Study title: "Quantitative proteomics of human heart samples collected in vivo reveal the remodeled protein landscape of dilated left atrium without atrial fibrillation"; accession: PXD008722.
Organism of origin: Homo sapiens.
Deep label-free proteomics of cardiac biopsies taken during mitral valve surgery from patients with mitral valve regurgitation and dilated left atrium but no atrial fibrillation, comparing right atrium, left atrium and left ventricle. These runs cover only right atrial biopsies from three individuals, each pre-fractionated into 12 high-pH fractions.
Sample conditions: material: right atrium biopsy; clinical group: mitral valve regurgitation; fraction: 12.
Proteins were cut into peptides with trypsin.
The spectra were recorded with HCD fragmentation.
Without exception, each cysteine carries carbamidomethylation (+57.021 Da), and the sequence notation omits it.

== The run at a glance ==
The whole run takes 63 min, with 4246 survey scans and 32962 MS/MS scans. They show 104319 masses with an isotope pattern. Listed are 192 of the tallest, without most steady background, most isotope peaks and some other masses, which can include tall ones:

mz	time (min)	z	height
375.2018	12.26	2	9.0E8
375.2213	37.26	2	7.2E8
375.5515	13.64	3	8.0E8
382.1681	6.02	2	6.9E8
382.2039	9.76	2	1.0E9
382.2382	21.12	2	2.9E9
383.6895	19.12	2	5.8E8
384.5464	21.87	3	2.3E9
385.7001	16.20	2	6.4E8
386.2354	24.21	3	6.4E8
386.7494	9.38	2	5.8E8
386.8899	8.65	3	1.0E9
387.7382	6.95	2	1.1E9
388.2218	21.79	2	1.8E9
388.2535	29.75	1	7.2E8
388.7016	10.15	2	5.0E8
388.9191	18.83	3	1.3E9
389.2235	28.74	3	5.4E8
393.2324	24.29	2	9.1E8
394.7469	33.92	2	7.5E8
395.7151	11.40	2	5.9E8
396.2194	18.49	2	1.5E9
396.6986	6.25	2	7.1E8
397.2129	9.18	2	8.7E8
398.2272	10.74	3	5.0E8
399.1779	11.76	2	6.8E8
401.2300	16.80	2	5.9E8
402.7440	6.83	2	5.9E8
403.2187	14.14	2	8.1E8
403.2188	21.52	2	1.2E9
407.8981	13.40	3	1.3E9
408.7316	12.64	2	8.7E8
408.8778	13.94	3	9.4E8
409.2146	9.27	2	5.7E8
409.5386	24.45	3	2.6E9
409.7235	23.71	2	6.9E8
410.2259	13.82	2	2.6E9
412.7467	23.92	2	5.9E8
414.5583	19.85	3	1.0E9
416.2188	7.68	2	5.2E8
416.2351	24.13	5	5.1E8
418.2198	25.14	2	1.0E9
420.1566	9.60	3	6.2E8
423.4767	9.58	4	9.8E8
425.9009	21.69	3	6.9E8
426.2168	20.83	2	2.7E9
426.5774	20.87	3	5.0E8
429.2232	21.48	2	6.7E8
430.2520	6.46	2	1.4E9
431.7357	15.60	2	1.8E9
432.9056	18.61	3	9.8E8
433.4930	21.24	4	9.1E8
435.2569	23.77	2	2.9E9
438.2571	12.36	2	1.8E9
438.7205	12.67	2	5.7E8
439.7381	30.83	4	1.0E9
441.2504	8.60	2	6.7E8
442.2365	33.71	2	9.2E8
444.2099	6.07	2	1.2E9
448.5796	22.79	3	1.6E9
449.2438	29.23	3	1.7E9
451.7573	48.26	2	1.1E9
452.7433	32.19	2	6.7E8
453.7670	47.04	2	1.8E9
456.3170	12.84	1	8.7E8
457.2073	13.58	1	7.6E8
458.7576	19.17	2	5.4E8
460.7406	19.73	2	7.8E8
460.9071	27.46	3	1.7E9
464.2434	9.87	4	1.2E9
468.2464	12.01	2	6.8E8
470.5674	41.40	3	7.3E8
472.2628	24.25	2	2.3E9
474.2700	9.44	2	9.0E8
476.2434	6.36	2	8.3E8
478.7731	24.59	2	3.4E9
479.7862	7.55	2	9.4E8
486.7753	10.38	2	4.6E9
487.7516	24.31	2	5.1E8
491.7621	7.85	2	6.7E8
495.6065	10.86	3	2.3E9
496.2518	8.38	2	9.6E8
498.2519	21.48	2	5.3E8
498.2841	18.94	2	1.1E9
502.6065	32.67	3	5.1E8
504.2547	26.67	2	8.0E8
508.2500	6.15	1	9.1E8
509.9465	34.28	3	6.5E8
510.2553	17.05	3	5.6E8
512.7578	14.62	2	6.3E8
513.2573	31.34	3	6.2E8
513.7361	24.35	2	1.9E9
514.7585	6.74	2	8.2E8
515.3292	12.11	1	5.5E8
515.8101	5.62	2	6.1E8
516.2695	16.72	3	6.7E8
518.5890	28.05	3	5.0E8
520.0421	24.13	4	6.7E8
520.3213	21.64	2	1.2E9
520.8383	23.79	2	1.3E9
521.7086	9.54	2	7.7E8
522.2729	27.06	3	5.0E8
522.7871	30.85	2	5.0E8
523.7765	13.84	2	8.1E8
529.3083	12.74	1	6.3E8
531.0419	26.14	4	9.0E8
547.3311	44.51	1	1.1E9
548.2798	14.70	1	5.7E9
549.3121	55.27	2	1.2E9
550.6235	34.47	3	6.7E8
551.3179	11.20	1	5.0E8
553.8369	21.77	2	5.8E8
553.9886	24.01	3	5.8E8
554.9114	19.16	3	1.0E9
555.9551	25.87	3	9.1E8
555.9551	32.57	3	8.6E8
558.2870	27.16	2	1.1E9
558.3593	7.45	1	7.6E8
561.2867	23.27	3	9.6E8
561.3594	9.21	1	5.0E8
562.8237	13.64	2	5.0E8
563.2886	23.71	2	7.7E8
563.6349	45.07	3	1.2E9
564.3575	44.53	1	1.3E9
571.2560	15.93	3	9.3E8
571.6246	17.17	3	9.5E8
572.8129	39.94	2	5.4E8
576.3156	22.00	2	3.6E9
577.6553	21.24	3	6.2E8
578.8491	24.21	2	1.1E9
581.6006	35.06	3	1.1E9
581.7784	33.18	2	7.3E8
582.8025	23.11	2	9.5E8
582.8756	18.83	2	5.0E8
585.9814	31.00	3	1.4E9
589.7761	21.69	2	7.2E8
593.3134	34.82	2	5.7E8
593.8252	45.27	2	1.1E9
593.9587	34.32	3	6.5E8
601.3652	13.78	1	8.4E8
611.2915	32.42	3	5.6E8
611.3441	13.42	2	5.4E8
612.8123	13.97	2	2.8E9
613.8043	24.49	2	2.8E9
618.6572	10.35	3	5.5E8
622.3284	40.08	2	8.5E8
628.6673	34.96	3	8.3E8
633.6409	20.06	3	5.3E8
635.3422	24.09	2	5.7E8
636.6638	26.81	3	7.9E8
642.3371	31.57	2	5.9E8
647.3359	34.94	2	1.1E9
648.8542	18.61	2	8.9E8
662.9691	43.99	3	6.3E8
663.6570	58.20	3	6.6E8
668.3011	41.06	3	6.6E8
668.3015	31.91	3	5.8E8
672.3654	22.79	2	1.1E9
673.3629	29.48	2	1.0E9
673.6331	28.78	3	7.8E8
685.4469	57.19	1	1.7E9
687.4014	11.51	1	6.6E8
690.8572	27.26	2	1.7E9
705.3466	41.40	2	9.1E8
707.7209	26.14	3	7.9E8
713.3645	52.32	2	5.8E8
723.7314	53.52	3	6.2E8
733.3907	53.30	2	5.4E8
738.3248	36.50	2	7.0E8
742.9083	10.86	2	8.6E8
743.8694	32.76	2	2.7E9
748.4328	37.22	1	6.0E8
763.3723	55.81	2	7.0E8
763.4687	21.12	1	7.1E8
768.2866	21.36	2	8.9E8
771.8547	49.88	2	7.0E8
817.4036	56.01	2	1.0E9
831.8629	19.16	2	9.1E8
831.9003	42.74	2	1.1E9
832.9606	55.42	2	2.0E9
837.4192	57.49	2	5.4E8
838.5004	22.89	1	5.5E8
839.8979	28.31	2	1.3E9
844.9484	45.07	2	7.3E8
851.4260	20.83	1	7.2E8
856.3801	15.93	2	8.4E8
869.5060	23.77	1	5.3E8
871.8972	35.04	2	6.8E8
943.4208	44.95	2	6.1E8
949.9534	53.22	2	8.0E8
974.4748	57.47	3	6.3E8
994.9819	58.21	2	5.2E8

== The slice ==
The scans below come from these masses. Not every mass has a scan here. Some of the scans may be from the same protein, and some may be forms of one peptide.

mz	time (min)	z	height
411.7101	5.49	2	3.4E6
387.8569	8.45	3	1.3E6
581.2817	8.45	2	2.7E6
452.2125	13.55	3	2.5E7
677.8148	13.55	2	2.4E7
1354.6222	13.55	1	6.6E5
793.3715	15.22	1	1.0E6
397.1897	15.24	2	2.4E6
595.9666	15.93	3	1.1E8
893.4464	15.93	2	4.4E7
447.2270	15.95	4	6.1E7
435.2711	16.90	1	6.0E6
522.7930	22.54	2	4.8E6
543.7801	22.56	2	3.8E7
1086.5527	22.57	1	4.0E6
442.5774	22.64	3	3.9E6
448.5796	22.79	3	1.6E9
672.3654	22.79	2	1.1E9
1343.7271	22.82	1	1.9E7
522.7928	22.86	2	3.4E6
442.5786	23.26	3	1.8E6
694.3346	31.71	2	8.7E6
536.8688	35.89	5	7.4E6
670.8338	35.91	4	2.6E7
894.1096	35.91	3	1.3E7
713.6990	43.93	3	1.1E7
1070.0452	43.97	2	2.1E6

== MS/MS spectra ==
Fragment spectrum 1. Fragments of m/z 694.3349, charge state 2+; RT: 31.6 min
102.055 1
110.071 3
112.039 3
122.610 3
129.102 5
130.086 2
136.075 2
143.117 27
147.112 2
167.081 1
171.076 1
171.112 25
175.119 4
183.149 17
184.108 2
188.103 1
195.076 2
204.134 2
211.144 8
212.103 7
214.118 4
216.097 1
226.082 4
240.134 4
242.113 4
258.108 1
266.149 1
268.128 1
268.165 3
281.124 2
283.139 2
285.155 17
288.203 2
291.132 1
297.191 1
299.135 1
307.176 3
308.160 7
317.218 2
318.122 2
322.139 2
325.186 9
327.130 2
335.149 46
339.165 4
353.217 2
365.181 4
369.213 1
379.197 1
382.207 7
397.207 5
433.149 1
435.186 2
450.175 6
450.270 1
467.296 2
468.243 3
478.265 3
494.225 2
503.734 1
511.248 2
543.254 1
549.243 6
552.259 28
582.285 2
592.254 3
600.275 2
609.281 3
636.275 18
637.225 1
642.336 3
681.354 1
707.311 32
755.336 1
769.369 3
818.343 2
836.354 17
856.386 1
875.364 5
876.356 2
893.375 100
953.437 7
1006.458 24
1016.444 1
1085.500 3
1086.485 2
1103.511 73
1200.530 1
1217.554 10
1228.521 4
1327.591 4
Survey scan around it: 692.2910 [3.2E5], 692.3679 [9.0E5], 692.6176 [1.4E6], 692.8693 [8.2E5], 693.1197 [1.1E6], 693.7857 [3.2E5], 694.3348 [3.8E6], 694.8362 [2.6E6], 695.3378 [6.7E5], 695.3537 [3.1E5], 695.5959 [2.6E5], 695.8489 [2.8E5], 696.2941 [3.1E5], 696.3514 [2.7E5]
Possible peptides:
  AVNPLGEASVDCR, 99%
What each peak is:
102.055,E immonium
143.117,a_2
171.112,b_2
175.119,y_1
183.149,int PL-CO
184.108,int NP-CO
211.144,int PL
212.103,int NP
214.118,int VN
258.108,int GEA
268.128,b_3-NH3
268.165,int PLG
285.155,b_3
318.122,y_2-NH3
325.186,int NPL
335.149,y_2
365.181,b_4-NH3
382.207,b_4
397.207,int PLGE
433.149,y_3-NH3
450.175,y_3
468.243,int PLGEA
478.265,b_5-NH3
503.734,y_9++
543.254,y_10-H2O++
549.243,y_4
552.259,y_10++
600.275,y_11-H2O++
609.281,y_11++
636.275,y_5
681.354,b_7
707.311,y_6
818.343,y_7-H2O
836.354,y_7
875.364,y_8-H2O
876.356,y_8-NH3
893.375,y_8
1006.458,y_9
1085.500,y_10-H2O
1086.485,y_10-NH3
1103.511,y_10
1200.530,y_11-NH3
1217.554,y_11

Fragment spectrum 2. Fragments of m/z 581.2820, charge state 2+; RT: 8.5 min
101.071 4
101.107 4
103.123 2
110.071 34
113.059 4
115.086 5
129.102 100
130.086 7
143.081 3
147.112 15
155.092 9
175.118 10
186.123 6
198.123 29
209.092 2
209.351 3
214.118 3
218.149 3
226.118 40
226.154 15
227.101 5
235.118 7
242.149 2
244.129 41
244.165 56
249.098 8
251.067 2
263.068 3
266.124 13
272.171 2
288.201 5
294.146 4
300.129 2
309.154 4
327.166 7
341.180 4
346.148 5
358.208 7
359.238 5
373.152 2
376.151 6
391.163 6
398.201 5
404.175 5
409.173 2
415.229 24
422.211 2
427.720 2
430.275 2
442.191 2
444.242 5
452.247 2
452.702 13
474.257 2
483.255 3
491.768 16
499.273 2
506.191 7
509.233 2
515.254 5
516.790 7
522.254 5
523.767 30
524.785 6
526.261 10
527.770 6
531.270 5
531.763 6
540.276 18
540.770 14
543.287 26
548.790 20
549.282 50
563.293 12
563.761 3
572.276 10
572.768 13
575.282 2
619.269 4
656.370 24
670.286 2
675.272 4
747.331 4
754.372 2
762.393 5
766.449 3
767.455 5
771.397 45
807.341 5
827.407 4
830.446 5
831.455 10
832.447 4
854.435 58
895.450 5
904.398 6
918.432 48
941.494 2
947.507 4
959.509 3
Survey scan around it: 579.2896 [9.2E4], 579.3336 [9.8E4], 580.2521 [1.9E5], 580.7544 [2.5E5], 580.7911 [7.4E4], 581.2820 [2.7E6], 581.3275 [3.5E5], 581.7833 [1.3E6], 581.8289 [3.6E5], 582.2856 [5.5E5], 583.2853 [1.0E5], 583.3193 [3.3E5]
Possible peptides:
  N[Deamidated]KM[Oxidation]DIQGNPK, 99%
What each peak is:
101.071,Q immonium
101.107,K immonium
129.102,y_1-H2O
130.086,y_1-NH3
147.112,y_1
226.118,b_2-H2O
226.154,y_2-H2O
227.101,b_2-NH3
242.149,int IQ
244.129,b_2
244.165,y_2
263.068,int M[Oxidation]D
300.129,int QGN
327.166,b_3-CH4SO
341.180,y_3-NH3
358.208,y_3
373.152,b_3-H2O
376.151,int M[Oxidation]DI
391.163,b_3
398.201,y_4-NH3
415.229,y_4
442.191,b_4-CH4SO
491.768,y_9-CH4SO++
506.191,b_4
515.254,y_9-NH3++
523.767,y_9++
526.261,y_5-NH3
543.287,y_5
549.282,p-CH4SO++
572.276,p-H2O++
572.768,p-NH3++
619.269,b_5
656.370,y_6
747.331,b_6
754.372,y_7-NH3
771.397,y_7
854.435,y_8-CH4SO
918.432,y_8

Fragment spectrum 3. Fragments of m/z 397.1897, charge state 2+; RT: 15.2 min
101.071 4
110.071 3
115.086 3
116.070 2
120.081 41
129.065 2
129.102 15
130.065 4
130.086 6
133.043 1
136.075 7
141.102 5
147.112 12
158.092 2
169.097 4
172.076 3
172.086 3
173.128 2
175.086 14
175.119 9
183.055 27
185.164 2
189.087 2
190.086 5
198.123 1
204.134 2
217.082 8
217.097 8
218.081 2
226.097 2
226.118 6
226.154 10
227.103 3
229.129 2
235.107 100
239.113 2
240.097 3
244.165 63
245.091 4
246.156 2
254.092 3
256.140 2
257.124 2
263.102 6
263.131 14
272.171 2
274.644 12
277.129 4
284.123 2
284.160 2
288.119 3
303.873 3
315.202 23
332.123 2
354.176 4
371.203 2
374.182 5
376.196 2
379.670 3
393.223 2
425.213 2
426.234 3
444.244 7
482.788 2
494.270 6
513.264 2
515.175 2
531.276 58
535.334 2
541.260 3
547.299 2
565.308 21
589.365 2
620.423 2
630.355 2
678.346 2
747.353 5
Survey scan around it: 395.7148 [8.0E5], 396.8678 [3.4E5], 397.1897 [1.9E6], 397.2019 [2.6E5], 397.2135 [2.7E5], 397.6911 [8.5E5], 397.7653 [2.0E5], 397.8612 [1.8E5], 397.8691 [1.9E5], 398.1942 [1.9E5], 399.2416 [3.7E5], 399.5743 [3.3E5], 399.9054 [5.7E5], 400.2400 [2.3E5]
Possible peptides:
  DFSEAPK, 99%
What each peak is:
120.081,F immonium
129.102,y_1-H2O
130.086,y_1-NH3
141.102,int AP-CO
147.112,y_1
169.097,int AP
189.087,int SE-CO
217.082,int SE
226.154,y_2-H2O
235.107,a_2
244.165,y_2
245.091,b_2-H2O
263.102,b_2
288.119,int SEA
315.202,y_3
332.123,b_3-H2O
426.234,y_4-H2O
444.244,y_4
513.264,y_5-H2O
531.276,y_5
678.346,y_6

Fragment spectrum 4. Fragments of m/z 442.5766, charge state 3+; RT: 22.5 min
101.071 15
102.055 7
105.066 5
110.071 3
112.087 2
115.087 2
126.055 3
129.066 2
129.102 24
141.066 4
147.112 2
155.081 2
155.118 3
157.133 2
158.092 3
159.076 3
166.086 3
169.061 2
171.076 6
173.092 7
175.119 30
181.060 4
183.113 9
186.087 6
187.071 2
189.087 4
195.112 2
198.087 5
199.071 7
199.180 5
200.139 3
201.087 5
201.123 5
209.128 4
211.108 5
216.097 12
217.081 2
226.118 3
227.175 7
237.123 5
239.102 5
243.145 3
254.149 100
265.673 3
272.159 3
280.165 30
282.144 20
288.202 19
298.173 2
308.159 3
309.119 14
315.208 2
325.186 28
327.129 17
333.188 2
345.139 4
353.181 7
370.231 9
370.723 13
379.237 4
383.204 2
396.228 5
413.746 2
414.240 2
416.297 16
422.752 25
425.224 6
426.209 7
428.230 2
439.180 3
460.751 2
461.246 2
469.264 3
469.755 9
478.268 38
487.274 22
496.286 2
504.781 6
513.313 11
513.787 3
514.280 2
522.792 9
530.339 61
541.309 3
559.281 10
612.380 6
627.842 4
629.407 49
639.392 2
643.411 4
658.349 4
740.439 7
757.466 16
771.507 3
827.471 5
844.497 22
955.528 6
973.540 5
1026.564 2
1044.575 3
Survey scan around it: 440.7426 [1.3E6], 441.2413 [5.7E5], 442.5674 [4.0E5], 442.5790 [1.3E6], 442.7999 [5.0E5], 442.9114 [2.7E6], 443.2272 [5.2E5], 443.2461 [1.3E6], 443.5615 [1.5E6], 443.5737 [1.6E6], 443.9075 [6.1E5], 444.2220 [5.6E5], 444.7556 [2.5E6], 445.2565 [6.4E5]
Possible peptides:
  AD[Dehydrated]IAESQVNKLR, 85%
What each peak is:
101.071,Q immonium
102.055,E immonium
112.087,R-NH3 immonium
141.066,a_2
158.092,y_1-NH3
169.061,b_2
173.092,int AE-CO
175.119,y_1
183.113,int D[Dehydrated]I-CO
189.087,int ES-CO
198.087,int SQ-H2O
199.071,int ES-H2O
200.139,y_3-NH3++
201.087,int AE
211.108,int D[Dehydrated]I
216.097,int SQ
217.081,int ES
243.145,int NK
254.149,a_3
265.673,y_4++
282.144,b_3
288.202,y_2
315.208,y_5++
325.186,a_4
327.129,int ESQ-H2O
345.139,int ESQ
353.181,b_4
370.723,y_6-NH3++
379.237,y_6++
413.746,y_7-H2O++
414.240,y_7-NH3++
416.297,y_3
422.752,y_7++
478.268,y_8-H2O++
487.274,y_8++
513.313,y_4-NH3
513.787,y_9-H2O++
514.280,y_9-NH3++
522.792,y_9++
530.339,y_4
612.380,y_5-NH3
627.842,y_11++
629.407,y_5
740.439,y_6-NH3
757.466,y_6
827.471,y_7-NH3
844.497,y_7
955.528,y_8-H2O
973.540,y_8
1026.564,y_9-H2O
1044.575,y_9

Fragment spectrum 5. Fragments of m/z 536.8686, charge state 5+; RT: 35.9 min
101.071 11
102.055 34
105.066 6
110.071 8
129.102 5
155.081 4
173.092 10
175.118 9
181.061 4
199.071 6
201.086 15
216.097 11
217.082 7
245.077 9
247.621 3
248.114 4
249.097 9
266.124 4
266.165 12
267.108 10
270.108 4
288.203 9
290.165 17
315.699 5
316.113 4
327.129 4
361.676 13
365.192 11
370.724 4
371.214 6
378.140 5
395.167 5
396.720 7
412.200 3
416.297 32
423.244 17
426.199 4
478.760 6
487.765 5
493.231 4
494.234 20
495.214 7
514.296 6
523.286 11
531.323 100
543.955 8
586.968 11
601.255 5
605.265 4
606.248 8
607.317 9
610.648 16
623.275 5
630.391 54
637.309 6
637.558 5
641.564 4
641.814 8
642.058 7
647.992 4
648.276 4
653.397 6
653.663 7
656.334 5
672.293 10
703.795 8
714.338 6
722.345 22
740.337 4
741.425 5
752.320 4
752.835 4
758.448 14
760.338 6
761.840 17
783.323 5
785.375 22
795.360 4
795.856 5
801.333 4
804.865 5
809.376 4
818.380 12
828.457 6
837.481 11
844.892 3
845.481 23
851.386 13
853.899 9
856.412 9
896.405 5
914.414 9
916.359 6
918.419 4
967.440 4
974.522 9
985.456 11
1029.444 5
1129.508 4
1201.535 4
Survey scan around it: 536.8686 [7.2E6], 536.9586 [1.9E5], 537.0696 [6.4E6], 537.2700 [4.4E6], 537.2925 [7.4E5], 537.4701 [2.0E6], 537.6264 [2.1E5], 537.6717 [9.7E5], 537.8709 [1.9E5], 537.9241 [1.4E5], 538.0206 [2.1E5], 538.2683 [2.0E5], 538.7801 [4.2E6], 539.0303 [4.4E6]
Against scan 4, this peptide measures about 1354.60 Da heavier. The peaks in common include scan 4's y_1, y_2 and y_3.
Possible peptides:
  VQHELDEAEERADIAESQVN[Deamidated]KLR, 99%
What each peak is:
101.071,Q immonium
102.055,E immonium
110.071,H immonium
173.092,int EA-CO
175.118,y_1
199.071,int ES-H2O
201.086,int EA
216.097,int SQ
217.082,int ES
245.077,int DE
247.621,b_4++
249.097,int HE-H2O
266.124,int QH
266.165,y_4++
267.108,int HE
288.203,y_2
315.699,y_5++
316.113,int DEA
361.676,b_6++
365.192,b_3
371.214,y_6-NH3++
395.167,int QHE
416.297,y_3
423.244,y_7++
426.199,b_7++
478.760,y_8-H2O++
487.765,y_8++
494.234,b_4
514.296,y_4-NH3
523.286,y_9++
531.323,y_4
543.955,y_14+++
586.968,y_15+++
607.317,b_5
610.648,y_16+++
630.391,y_5
653.663,y_17+++
722.345,b_6
741.425,y_6-NH3
752.835,b_13-H2O++
758.448,y_6
761.840,b_13++
809.376,b_14-H2O++
818.380,b_14++
828.457,y_7-NH3
844.892,b_15-H2O++
845.481,y_7
851.386,b_7
853.899,b_15++
918.419,b_16++
974.522,y_8

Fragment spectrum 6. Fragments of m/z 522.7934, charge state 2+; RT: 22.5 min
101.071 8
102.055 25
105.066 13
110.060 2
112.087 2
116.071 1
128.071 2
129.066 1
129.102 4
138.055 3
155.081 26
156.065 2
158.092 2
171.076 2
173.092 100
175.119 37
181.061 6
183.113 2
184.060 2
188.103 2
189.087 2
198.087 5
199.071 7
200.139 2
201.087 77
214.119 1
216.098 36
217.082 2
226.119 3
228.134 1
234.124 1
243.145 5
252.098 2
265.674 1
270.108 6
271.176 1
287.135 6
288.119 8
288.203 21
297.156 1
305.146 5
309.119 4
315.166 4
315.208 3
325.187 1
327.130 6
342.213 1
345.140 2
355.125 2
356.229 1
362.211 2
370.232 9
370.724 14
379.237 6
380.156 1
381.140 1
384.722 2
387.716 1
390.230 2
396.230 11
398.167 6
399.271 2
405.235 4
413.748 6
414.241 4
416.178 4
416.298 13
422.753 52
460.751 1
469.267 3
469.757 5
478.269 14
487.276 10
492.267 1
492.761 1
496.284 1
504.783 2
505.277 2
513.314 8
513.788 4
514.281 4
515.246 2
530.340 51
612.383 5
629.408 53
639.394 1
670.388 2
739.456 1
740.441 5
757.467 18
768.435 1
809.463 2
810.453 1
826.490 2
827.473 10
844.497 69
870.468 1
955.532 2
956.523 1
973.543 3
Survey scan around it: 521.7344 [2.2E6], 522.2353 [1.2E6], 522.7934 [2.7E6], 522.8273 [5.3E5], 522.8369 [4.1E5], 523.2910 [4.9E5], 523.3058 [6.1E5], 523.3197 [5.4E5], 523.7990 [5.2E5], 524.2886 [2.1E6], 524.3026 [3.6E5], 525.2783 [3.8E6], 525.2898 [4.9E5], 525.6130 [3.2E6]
Compared with scan 4, the neutral mass is about 281.14 Da lighter. The peaks in common include that scan's y_5, y_5++, y_6, y_6++, y_7, y_7++, y_8 and y_8++.
Possible peptides:
  AESQVNKLR, 99%
What each peak is:
101.071,Q immonium
102.055,E immonium
112.087,R-NH3 immonium
158.092,y_1-NH3
173.092,a_2
175.119,y_1
188.103,int SQ-CO
189.087,int ES-CO
198.087,int SQ-H2O
199.071,int ES-H2O
200.139,int QV-CO
201.087,b_2
214.119,int VN
216.098,int SQ
217.082,int ES
228.134,int QV
243.145,int NK
265.674,y_4++
270.108,b_3-H2O
271.176,y_2-NH3
288.119,b_3
288.203,y_2
297.156,int SQV-H2O
315.166,int SQV
315.208,y_5++
327.130,int ESQ-H2O
342.213,int VNK
345.140,int ESQ
356.229,int NKL
370.724,y_6-NH3++
379.237,y_6++
398.167,b_4-H2O
399.271,y_3-NH3
413.748,y_7-H2O++
414.241,y_7-NH3++
416.178,b_4
416.298,y_3
422.753,y_7++
478.269,y_8-H2O++
487.276,y_8++
513.314,y_4-NH3
513.788,p-H2O++
514.281,p-NH3++
515.246,b_5
530.340,y_4
612.383,y_5-NH3
629.408,y_5
740.441,y_6-NH3
757.467,y_6
826.490,y_7-H2O
827.473,y_7-NH3
844.497,y_7
870.468,b_8
955.532,y_8-H2O
956.523,y_8-NH3
973.543,y_8

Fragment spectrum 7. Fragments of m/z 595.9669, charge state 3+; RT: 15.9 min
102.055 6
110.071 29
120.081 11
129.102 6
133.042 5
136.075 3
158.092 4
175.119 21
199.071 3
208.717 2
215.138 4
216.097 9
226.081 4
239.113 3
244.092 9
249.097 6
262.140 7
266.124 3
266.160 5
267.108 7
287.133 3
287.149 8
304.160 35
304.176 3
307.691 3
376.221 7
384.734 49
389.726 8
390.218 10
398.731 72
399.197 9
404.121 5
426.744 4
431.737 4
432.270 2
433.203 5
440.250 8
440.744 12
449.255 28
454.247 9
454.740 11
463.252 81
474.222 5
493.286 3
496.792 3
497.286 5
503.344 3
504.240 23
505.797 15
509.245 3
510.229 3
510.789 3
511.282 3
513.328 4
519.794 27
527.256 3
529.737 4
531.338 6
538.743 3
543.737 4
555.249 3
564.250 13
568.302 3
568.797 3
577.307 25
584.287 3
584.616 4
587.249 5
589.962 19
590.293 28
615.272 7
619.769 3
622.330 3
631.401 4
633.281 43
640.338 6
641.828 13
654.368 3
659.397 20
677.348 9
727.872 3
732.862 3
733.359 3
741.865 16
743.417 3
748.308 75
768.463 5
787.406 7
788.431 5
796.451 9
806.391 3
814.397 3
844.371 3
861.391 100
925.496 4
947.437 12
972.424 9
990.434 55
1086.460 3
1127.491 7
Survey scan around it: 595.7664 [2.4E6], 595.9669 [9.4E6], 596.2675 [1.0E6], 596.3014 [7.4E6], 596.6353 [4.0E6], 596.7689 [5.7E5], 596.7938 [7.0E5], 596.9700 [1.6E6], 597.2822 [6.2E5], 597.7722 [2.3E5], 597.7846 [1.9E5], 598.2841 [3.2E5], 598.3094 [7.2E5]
Possible peptides:
  FRKVQHELDEAEER, 99%
What each peak is:
102.055,E immonium
110.071,H immonium
120.081,F immonium
158.092,y_1-NH3
175.119,y_1
239.113,int HE-CO
249.097,int HE-H2O
266.124,int QH
267.108,int HE
287.133,y_2-NH3
287.149,b_2-NH3
304.160,y_2
304.176,b_2
389.726,b_6-H2O++
390.218,b_6-NH3++
398.731,b_6++
432.270,b_3
433.203,y_3
454.247,b_7-H2O++
454.740,b_7-NH3++
463.252,b_7++
493.286,int KVQH
503.344,a_4
504.240,y_4
510.789,b_8-H2O++
511.282,b_8-NH3++
513.328,b_4-H2O
519.794,b_8++
531.338,b_4
555.249,y_9-H2O++
564.250,y_9++
568.302,b_9-H2O++
568.797,b_9-NH3++
577.307,b_9++
589.962,p-H2O+++
590.293,p-NH3+++
615.272,y_5-H2O
619.769,y_10-NH3++
631.401,a_5
633.281,y_5
641.828,b_10++
659.397,b_5
677.348,b_11++
732.862,b_12-H2O++
733.359,b_12-NH3++
741.865,b_12++
748.308,y_6
768.463,a_6
796.451,b_6
806.391,b_13++
844.371,y_7-NH3
861.391,y_7
925.496,b_7
972.424,y_8-H2O
990.434,y_8
1127.491,y_9

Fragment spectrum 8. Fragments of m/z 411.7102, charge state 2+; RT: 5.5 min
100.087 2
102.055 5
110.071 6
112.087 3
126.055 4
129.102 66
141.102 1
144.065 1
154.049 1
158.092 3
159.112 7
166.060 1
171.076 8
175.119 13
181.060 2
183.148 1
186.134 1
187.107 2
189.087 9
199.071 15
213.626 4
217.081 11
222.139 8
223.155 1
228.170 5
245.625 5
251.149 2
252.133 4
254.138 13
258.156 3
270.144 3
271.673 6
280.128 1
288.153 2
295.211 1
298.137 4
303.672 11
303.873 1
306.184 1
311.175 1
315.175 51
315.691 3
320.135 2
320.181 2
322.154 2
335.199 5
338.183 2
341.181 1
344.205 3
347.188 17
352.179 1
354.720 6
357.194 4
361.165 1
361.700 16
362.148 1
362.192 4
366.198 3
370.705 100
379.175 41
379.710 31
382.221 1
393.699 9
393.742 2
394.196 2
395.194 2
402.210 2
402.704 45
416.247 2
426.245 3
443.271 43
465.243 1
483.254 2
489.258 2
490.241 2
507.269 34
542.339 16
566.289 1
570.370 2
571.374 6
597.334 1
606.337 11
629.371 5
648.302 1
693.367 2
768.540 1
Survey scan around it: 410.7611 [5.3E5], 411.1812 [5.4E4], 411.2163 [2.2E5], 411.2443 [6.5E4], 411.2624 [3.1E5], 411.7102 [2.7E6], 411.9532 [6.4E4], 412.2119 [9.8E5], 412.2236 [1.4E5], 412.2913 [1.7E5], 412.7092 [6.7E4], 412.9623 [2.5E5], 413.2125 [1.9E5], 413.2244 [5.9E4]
Possible peptides:
  ESVKGM[Oxidation]R, 99%
What each peak is:
102.055,a_1
112.087,R-NH3 immonium
158.092,y_1-NH3
175.119,y_1
189.087,a_2
199.071,b_2-H2O
217.081,b_2
222.139,y_4-CH4SO++
245.625,y_4-NH3++
254.138,y_4++
258.156,y_2-CH4SO
271.673,y_5-CH4SO++
288.153,a_3
298.137,b_3-H2O
303.672,y_5++
315.175,y_3-CH4SO
322.154,y_2
338.183,y_6-H2O++
347.188,y_6++
361.165,y_3-H2O
362.148,y_3-NH3
379.175,y_3
379.710,p-CH4SO++
402.704,p-H2O++
443.271,y_4-CH4SO
483.254,b_5-H2O
489.258,y_4-H2O
490.241,y_4-NH3
507.269,y_4
542.339,y_5-CH4SO
606.337,y_5
629.371,y_6-CH4SO
648.302,b_6
693.367,y_6

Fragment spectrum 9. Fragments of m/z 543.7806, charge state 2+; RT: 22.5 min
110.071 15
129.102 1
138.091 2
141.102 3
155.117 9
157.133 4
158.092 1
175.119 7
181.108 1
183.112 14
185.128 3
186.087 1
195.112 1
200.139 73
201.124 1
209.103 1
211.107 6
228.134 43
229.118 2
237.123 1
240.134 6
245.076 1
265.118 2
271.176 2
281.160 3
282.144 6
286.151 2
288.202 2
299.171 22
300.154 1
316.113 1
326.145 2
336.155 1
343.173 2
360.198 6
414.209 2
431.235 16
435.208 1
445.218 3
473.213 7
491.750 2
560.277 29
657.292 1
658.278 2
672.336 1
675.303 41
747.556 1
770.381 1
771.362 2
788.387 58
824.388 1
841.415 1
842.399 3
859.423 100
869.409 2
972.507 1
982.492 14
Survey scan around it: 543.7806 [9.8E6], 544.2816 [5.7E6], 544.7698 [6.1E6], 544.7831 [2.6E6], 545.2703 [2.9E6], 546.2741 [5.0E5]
Possible peptides:
  NLALDEAGQR, 99%
What each peak is:
157.133,int LA-CO
158.092,y_1-NH3
175.119,y_1
185.128,int LA
186.087,int GQ
200.139,a_2
201.124,int LD-CO
211.107,b_2-NH3
228.134,b_2
229.118,int LD
245.076,int DE
271.176,a_3
281.160,b_3-H2O
282.144,b_3-NH3
286.151,y_2-NH3
299.171,b_3
300.154,int ALD
316.113,int DEA
343.173,y_3-NH3
360.198,y_3
414.209,y_4-NH3
431.235,y_4
560.277,y_5
657.292,y_6-H2O
658.278,y_6-NH3
675.303,y_6
770.381,y_7-H2O
771.362,y_7-NH3
788.387,y_7
841.415,y_8-H2O
842.399,y_8-NH3
859.423,y_8
972.507,y_9

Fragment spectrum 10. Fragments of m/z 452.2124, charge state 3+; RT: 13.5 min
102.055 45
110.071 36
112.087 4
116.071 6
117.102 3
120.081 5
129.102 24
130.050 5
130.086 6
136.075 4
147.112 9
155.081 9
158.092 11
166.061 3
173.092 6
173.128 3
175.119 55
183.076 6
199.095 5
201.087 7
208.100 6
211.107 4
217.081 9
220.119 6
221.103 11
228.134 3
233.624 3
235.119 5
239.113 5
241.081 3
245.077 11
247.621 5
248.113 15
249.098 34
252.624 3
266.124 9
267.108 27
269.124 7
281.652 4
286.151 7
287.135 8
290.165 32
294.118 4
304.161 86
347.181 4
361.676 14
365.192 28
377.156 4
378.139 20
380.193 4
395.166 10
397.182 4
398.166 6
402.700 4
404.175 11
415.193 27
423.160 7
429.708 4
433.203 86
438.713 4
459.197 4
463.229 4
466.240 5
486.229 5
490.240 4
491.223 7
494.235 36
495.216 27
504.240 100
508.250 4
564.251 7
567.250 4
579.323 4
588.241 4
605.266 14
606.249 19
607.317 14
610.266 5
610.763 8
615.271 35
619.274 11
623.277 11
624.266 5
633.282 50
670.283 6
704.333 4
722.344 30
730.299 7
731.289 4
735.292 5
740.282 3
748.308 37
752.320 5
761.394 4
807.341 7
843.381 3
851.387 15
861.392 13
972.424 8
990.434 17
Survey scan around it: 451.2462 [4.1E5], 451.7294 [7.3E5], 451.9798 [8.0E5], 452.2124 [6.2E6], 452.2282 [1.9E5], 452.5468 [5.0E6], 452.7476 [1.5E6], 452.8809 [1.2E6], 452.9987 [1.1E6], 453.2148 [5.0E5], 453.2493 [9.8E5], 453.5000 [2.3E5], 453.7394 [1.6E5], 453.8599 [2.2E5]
Against scan 7, this peptide measures about 431.26 Da lighter. The peaks in common include scan 7's y_2, y_3, y_4, y_5, y_6, y_7, y_8 and y_9++. Shifted by that mass, divided by the ion's charge: that scan's b_5 to 228.134 (b_2 here), b_6 to 365.192 (b_3 here), b_7 to 494.235 (b_4 here), b_7++ to 247.621 (b_4++ here), b_9++ to 361.676 (b_6++ here).
Possible peptides:
  VQHELDEAEER, 99%
What each peak is:
102.055,E immonium
110.071,H immonium
112.087,R-NH3 immonium
158.092,y_1-NH3
173.092,int EA-CO
175.119,y_1
183.076,int EA-H2O
201.087,int EA
208.100,y_3-H2O++
211.107,b_2-NH3
217.081,int DE-CO
228.134,b_2
239.113,int HE-CO
245.077,int DE
247.621,b_4++
249.098,int HE-H2O
252.624,y_4++
266.124,int QH
267.108,int HE
286.151,y_2-H2O
287.135,y_2-NH3
304.161,y_2
347.181,b_3-H2O
361.676,b_6++
365.192,b_3
377.156,int QHE-H2O
380.193,int HEL
395.166,int QHE
415.193,y_3-H2O
433.203,y_3
466.240,a_4
486.229,y_4-H2O
494.235,b_4
495.216,int HELD
504.240,y_4
508.250,int QHEL
564.251,y_9++
579.323,a_5
607.317,b_5
615.271,y_5-H2O
619.274,y_10-H2O++
633.282,y_5
704.333,b_6-H2O
722.344,b_6
730.299,y_6-H2O
731.289,y_6-NH3
748.308,y_6
843.381,y_7-H2O
851.387,b_7
861.392,y_7
972.424,y_8-H2O
990.434,y_8

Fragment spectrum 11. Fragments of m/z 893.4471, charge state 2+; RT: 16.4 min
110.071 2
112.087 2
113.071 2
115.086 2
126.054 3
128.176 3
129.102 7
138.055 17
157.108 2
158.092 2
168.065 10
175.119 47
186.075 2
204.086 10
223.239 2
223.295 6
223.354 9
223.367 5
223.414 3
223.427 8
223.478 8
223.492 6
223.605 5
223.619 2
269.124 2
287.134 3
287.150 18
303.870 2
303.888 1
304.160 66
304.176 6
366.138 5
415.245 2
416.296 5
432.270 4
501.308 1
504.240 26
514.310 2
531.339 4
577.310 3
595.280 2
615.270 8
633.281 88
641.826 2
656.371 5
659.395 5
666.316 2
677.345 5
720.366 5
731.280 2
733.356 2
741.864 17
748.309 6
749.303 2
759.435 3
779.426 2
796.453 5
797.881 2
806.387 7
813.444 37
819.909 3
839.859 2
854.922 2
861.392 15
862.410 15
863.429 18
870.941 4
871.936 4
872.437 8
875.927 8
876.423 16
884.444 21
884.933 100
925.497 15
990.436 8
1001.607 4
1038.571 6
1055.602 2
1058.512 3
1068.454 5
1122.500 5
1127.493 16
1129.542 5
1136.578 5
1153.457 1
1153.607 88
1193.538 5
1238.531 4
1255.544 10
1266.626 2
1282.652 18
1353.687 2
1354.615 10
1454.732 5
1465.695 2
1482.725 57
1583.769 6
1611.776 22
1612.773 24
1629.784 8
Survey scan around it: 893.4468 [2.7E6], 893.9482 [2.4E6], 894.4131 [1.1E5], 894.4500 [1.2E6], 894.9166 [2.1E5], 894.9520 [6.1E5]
Same neutral mass as scan 7, in a different charge state. Shared peaks include that scan's y_1, y_2, y_4, y_5, y_6, y_7, y_8 and y_9.
Possible peptides:
  FRKVQHELDEAEER, 99%
What each peak is:
110.071,H immonium
112.087,R-NH3 immonium
157.108,y_1-H2O
158.092,y_1-NH3
175.119,y_1
287.134,y_2-NH3
287.150,b_2-NH3
304.160,y_2
304.176,b_2
415.245,b_3-NH3
432.270,b_3
504.240,y_4
514.310,b_4-NH3
531.339,b_4
577.310,b_9++
615.270,y_5-H2O
633.281,y_5
641.826,b_10++
659.395,b_5
677.345,b_11++
731.280,y_6-NH3
733.356,b_12-NH3++
741.864,b_12++
748.309,y_6
779.426,b_6-NH3
796.453,b_6
797.881,b_13-NH3++
806.387,b_13++
819.909,y_13++
861.392,y_7
884.444,p-H2O++
884.933,p-NH3++
925.497,b_7
990.436,y_8
1038.571,b_8
1127.493,y_9
1136.578,b_9-NH3
1153.607,b_9
1238.531,y_10-NH3
1255.544,y_10
1282.652,b_10
1353.687,b_11
1354.615,y_11
1454.732,a_12
1465.695,b_12-NH3
1482.725,b_12
1583.769,a_13
1611.776,b_13
1612.773,b_13 isotope

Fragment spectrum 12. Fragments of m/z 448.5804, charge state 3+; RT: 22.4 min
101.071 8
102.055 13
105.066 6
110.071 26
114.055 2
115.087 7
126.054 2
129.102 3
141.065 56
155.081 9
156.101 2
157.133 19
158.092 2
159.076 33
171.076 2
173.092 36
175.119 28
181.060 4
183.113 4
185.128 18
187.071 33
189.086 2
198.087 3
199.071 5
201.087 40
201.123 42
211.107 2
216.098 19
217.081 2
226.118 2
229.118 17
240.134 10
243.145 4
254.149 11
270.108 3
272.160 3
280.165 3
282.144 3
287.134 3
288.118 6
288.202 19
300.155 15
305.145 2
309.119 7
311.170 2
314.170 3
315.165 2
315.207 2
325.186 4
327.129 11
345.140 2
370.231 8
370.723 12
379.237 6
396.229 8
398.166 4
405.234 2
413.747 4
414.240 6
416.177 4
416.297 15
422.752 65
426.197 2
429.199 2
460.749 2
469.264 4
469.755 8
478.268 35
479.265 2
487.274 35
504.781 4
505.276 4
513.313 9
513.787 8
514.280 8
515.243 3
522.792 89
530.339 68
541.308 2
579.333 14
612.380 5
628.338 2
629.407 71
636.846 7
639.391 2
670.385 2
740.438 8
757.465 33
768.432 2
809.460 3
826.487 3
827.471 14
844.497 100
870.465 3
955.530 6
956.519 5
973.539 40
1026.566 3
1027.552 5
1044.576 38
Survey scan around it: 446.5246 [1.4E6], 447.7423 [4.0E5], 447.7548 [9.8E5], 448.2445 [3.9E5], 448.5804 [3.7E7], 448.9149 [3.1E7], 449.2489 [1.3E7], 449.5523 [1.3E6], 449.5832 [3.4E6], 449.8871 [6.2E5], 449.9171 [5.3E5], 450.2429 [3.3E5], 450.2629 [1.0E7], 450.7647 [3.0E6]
Compared with scan 4, the neutral mass is about 18.01 Da heavier. Shared peaks include that scan's y_6, y_6++, y_7, y_7++, y_8, y_8++, y_9 and y_9++. Moved by the same mass, divided by the ion's charge: scan 4's b_2 to 187.071, b_3 to 300.155, y_11++ to 636.846.
Possible peptides:
  ADIAESQVNKLR, 99%
What each peak is:
101.071,Q immonium
102.055,E immonium
157.133,int IA-CO
158.092,y_1-NH3
159.076,a_2
173.092,int AE-CO
175.119,y_1
185.128,int IA
187.071,b_2
189.086,int ES-CO
198.087,int SQ-H2O
199.071,int ES-H2O
201.087,int AE
201.123,int DI-CO
216.098,int SQ
217.081,int ES
229.118,int DI
243.145,int NK
270.108,int AES-H2O
272.160,a_3
282.144,b_3-H2O
288.118,int AES
288.202,y_2
300.155,b_3
314.170,int IAE
315.165,int SQV
315.207,y_5++
327.129,int ESQ-H2O
345.140,int ESQ
370.723,y_6-NH3++
379.237,y_6++
413.747,y_7-H2O++
414.240,y_7-NH3++
416.177,int AESQ
416.297,y_3
422.752,y_7++
429.199,int DIAE
478.268,y_8-H2O++
487.274,y_8++
513.313,y_4-NH3
513.787,y_9-H2O++
514.280,y_9-NH3++
522.792,y_9++
530.339,y_4
579.333,y_10++
612.380,y_5-NH3
628.338,y_11-NH3++
629.407,y_5
636.846,y_11++
740.438,y_6-NH3
757.465,y_6
826.487,y_7-H2O
827.471,y_7-NH3
844.497,y_7
955.530,y_8-H2O
956.519,y_8-NH3
973.539,y_8
1026.566,y_9-H2O
1027.552,y_9-NH3
1044.576,y_9

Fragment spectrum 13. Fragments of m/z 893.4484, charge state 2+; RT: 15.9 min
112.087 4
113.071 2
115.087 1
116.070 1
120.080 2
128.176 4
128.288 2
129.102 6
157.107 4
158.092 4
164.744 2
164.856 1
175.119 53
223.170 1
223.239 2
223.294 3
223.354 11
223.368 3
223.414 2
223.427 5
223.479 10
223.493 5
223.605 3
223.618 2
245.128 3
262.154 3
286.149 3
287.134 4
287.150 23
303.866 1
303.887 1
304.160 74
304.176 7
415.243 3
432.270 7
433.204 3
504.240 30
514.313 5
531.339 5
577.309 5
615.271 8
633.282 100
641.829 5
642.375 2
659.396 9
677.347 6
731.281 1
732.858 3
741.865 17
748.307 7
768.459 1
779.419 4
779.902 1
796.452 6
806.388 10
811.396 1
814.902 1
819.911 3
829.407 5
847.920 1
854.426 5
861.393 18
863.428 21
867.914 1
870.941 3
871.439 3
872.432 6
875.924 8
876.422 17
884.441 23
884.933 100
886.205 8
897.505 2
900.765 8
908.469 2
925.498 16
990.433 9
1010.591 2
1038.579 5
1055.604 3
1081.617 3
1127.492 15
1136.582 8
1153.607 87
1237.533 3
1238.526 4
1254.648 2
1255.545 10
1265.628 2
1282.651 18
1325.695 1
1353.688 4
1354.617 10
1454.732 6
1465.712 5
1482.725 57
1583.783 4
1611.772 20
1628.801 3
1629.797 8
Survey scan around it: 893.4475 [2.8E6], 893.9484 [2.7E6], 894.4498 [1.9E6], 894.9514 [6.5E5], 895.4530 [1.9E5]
The same precursor as scan 11. Recurring here: that scan's y_5, y_6, y_7, y_8, y_9, y_10, y_11 and y_13++.
Possible peptides:
  FRKVQHELDEAEER, 99%
What each peak is:
112.087,R-NH3 immonium
120.080,F immonium
157.107,y_1-H2O
158.092,y_1-NH3
175.119,y_1
286.149,y_2-H2O
287.134,y_2-NH3
287.150,b_2-NH3
304.160,y_2
304.176,b_2
415.243,b_3-NH3
432.270,b_3
433.204,y_3
504.240,y_4
514.313,b_4-NH3
531.339,b_4
577.309,b_9++
615.271,y_5-H2O
633.282,y_5
641.829,b_10++
642.375,b_5-NH3
659.396,b_5
677.347,b_11++
731.281,y_6-NH3
732.858,b_12-H2O++
741.865,b_12++
748.307,y_6
768.459,a_6
796.452,b_6
806.388,b_13++
811.396,y_13-NH3++
819.911,y_13++
861.393,y_7
884.441,p-H2O++
884.933,p-NH3++
897.505,a_7
908.469,b_7-NH3
925.498,b_7
990.433,y_8
1010.591,a_8
1038.579,b_8
1127.492,y_9
1136.582,b_9-NH3
1153.607,b_9
1237.533,y_10-H2O
1238.526,y_10-NH3
1254.648,a_10
1255.545,y_10
1265.628,b_10-NH3
1282.651,b_10
1325.695,a_11
1353.688,b_11
1354.617,y_11
1454.732,a_12
1465.712,b_12-NH3
1482.725,b_12
1583.783,a_13
1611.772,b_13

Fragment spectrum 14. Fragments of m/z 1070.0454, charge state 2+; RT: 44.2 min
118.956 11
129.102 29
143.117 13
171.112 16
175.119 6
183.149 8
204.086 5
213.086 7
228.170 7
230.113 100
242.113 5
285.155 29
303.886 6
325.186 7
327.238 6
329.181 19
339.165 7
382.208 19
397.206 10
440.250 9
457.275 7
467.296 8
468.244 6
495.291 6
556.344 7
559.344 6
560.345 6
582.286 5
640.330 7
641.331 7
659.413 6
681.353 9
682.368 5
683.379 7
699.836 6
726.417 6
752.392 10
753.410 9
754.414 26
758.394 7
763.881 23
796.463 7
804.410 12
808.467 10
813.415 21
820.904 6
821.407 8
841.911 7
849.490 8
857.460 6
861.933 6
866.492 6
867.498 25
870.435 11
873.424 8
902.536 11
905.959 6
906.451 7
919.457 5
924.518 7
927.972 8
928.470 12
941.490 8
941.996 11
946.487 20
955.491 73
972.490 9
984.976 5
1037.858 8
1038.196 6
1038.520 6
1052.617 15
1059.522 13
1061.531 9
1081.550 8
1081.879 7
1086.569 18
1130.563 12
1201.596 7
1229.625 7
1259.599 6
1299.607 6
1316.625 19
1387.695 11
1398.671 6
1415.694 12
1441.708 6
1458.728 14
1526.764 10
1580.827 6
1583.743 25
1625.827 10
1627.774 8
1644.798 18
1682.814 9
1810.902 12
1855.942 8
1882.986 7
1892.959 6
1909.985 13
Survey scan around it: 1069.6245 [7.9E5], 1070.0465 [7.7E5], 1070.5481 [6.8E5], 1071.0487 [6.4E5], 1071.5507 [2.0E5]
Relative to scan 1, the neutral mass is about 751.42 Da heavier. Recurring here: that scan's b_2, b_3, b_4 and b_7. Shifted by that mass: that scan's y_2 to 1086.569 (y_9 here), y_3 to 1201.596 (y_10 here), y_5 to 1387.695 (y_12 here), y_6 to 1458.728 (y_13 here), y_8 to 1644.798 (y_15 here).
Possible peptides:
  AVNPLGEASVDCRVDVKVPN, 99%
What each peak is:
143.117,a_2
171.112,b_2
213.086,y_2-NH3
228.170,int VK
230.113,y_2
285.155,b_3
325.186,int NPL
327.238,int VKV
329.181,y_3
382.208,b_4
397.206,int PLGE
440.250,y_4-NH3
457.275,y_4
467.296,a_5
468.244,int PLGEA
495.291,b_5
556.344,y_5
681.353,b_7
752.392,b_8
753.410,y_7-NH3
821.407,b_9-H2O
841.911,b_16++
870.435,y_16-H2O++
905.959,b_17++
919.457,y_17-NH3++
927.972,y_17++
928.470,y_17++ isotope
946.487,b_18-H2O++
955.491,b_18++
1061.531,p-NH3++
1086.569,y_9
1201.596,y_10
1387.695,y_12
1441.708,y_13-NH3
1458.728,y_13
1583.743,b_15
1627.774,y_15-NH3
1644.798,y_15
1682.814,b_16
1810.902,b_17
1892.959,b_18-NH3
1909.985,b_18

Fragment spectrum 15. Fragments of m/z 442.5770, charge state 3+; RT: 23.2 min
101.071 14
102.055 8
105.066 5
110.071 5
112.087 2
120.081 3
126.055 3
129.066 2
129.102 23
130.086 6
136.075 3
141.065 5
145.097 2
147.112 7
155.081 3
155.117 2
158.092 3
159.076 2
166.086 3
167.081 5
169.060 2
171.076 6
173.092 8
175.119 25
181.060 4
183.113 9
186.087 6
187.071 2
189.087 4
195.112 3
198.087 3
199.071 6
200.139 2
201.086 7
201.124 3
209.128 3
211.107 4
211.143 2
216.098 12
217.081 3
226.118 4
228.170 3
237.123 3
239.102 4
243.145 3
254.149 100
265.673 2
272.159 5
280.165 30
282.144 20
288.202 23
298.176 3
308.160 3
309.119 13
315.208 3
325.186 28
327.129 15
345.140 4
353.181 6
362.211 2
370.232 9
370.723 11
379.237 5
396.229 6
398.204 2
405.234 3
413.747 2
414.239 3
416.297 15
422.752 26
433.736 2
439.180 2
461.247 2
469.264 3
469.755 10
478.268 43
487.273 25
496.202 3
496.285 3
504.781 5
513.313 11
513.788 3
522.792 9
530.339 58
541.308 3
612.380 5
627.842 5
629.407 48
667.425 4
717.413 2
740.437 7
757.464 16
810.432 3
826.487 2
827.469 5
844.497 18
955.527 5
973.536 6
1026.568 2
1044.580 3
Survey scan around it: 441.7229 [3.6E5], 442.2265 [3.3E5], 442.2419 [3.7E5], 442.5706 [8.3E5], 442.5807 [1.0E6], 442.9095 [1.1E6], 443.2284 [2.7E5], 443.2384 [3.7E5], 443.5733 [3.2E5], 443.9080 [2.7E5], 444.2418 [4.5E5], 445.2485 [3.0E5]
The same precursor as scan 4. Recurring here: that scan's y_6++, y_7, y_7++, y_8, y_8++, y_9, y_9++ and y_11++.
Possible peptides:
  AD[Dehydrated]IAESQVNKLR, 85%
What each peak is:
101.071,Q immonium
102.055,E immonium
112.087,R-NH3 immonium
141.065,a_2
158.092,y_1-NH3
169.060,b_2
173.092,int AE-CO
175.119,y_1
183.113,int D[Dehydrated]I-CO
189.087,int ES-CO
198.087,int SQ-H2O
199.071,int ES-H2O
200.139,y_3-NH3++
201.086,int AE
211.107,int D[Dehydrated]I
216.098,int SQ
217.081,int ES
243.145,int NK
254.149,a_3
265.673,y_4++
282.144,b_3
288.202,y_2
315.208,y_5++
325.186,a_4
327.129,int ESQ-H2O
345.140,int ESQ
353.181,b_4
370.723,y_6-NH3++
379.237,y_6++
413.747,y_7-H2O++
414.239,y_7-NH3++
416.297,y_3
422.752,y_7++
478.268,y_8-H2O++
487.273,y_8++
513.313,y_4-NH3
513.788,y_9-H2O++
522.792,y_9++
530.339,y_4
612.380,y_5-NH3
627.842,y_11++
629.407,y_5
740.437,y_6-NH3
757.464,y_6
826.487,y_7-H2O
827.469,y_7-NH3
844.497,y_7
955.527,y_8-H2O
973.536,y_8
1026.568,y_9-H2O
1044.580,y_9

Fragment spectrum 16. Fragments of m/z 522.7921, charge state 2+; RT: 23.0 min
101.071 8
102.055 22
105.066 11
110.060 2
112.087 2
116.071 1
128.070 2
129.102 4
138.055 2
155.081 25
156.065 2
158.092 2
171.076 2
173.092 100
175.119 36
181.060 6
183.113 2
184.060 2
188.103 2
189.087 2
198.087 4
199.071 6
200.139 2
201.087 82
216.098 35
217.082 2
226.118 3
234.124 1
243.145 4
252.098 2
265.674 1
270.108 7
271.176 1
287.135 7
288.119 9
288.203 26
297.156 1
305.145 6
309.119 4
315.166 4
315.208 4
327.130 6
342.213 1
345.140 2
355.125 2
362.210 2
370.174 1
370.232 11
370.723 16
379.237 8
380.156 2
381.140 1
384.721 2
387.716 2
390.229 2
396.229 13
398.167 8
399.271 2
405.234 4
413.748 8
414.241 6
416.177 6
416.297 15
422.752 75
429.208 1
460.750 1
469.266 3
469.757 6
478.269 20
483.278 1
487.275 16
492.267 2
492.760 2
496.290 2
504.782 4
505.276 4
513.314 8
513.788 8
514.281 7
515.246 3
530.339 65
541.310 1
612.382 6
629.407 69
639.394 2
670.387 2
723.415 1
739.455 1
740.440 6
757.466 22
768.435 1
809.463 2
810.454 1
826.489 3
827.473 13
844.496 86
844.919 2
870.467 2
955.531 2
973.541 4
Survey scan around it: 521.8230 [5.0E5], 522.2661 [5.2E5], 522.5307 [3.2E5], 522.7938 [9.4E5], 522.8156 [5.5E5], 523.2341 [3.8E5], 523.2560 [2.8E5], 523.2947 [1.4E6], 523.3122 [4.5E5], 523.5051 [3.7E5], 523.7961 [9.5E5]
Same precursor as scan 6. Recurring here: that scan's y_5, y_5++, y_6, y_6++, y_7, y_7++, y_8 and y_8++.
Possible peptides:
  AESQVNKLR, 99%
What each peak is:
101.071,Q immonium
102.055,E immonium
112.087,R-NH3 immonium
158.092,y_1-NH3
173.092,a_2
175.119,y_1
188.103,int SQ-CO
189.087,int ES-CO
198.087,int SQ-H2O
199.071,int ES-H2O
201.087,b_2
216.098,int SQ
217.082,int ES
243.145,int NK
265.674,y_4++
270.108,b_3-H2O
271.176,y_2-NH3
288.119,b_3
288.203,y_2
297.156,int SQV-H2O
315.166,int SQV
315.208,y_5++
327.130,int ESQ-H2O
342.213,int VNK
345.140,int ESQ
370.723,y_6-NH3++
379.237,y_6++
398.167,b_4-H2O
399.271,y_3-NH3
413.748,y_7-H2O++
414.241,y_7-NH3++
416.177,b_4
416.297,y_3
422.752,y_7++
429.208,int SQVN
478.269,y_8-H2O++
487.275,y_8++
513.314,y_4-NH3
513.788,p-H2O++
514.281,p-NH3++
515.246,b_5
530.339,y_4
612.382,y_5-NH3
629.407,y_5
740.440,y_6-NH3
757.466,y_6
826.489,y_7-H2O
827.473,y_7-NH3
844.496,y_7
870.467,b_8
955.531,y_8-H2O
973.541,y_8

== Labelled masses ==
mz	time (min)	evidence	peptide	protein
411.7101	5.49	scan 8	ESVKGM[Oxidation]R	MYH6 (or a close relative)
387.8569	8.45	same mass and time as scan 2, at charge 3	N[Deamidated]KM[Oxidation]DIQGNPK	MYBPHL
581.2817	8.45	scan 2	N[Deamidated]KM[Oxidation]DIQGNPK	MYBPHL
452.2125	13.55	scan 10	VQHELDEAEER	MYH6 (or a close relative)
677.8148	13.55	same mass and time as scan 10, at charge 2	VQHELDEAEER	MYH6 (or a close relative)
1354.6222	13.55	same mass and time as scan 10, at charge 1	VQHELDEAEER	MYH6 (or a close relative)
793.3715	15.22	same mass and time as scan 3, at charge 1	DFSEAPK	MYBPHL
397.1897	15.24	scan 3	DFSEAPK	MYBPHL
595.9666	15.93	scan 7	FRKVQHELDEAEER	MYH6 (or a close relative)
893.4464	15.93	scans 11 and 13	FRKVQHELDEAEER	MYH6 (or a close relative)
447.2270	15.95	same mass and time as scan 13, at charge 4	FRKVQHELDEAEER	MYH6 (or a close relative)
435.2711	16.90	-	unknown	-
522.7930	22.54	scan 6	AESQVNKLR	MYH6 (or a close relative)
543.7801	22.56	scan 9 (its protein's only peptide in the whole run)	NLALDEAGQR	CYBRD1 (rests on one peptide)
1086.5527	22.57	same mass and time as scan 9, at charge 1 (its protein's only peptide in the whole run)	NLALDEAGQR	CYBRD1 (rests on one peptide)
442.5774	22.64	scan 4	AD[Dehydrated]IAESQVNKLR	MYH6 (or a close relative)
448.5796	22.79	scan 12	ADIAESQVNKLR	MYH6 (or a close relative)
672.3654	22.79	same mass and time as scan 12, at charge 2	ADIAESQVNKLR	MYH6 (or a close relative)
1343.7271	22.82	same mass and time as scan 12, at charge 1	ADIAESQVNKLR	MYH6 (or a close relative)
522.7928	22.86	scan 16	AESQVNKLR	MYH6 (or a close relative)
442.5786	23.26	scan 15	AD[Dehydrated]IAESQVNKLR	MYH6 (or a close relative)
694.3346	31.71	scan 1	AVNPLGEASVDCR	MYBPHL
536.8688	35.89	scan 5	VQHELDEAEERADIAESQVN[Deamidated]KLR	MYH6 (or a close relative)
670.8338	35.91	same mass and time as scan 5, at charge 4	VQHELDEAEERADIAESQVN[Deamidated]KLR	MYH6 (or a close relative)
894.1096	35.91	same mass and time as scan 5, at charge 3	VQHELDEAEERADIAESQVN[Deamidated]KLR	MYH6 (or a close relative)
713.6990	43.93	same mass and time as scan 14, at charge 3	AVNPLGEASVDCRVDVKVPN	MYBPHL
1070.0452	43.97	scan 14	AVNPLGEASVDCRVDVKVPN	MYBPHL

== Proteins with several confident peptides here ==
- Scans 1, 2, 3 and 14: 4 peptides of Myosin-binding protein H-like (MYBPHL, A2RUH7). These scans cover residues 256-262, 297-306 and 335-354 of its 354 residues.
- Scans 4, 5, 6, 7, 8, 10, 11, 12, 13, 15 and 16: 6 peptides of Myosin-6 (MYH6, P13533). These scans cover residues 1837-1843 and 1898-1923 of its 1939 residues. Each could also come from a close relative.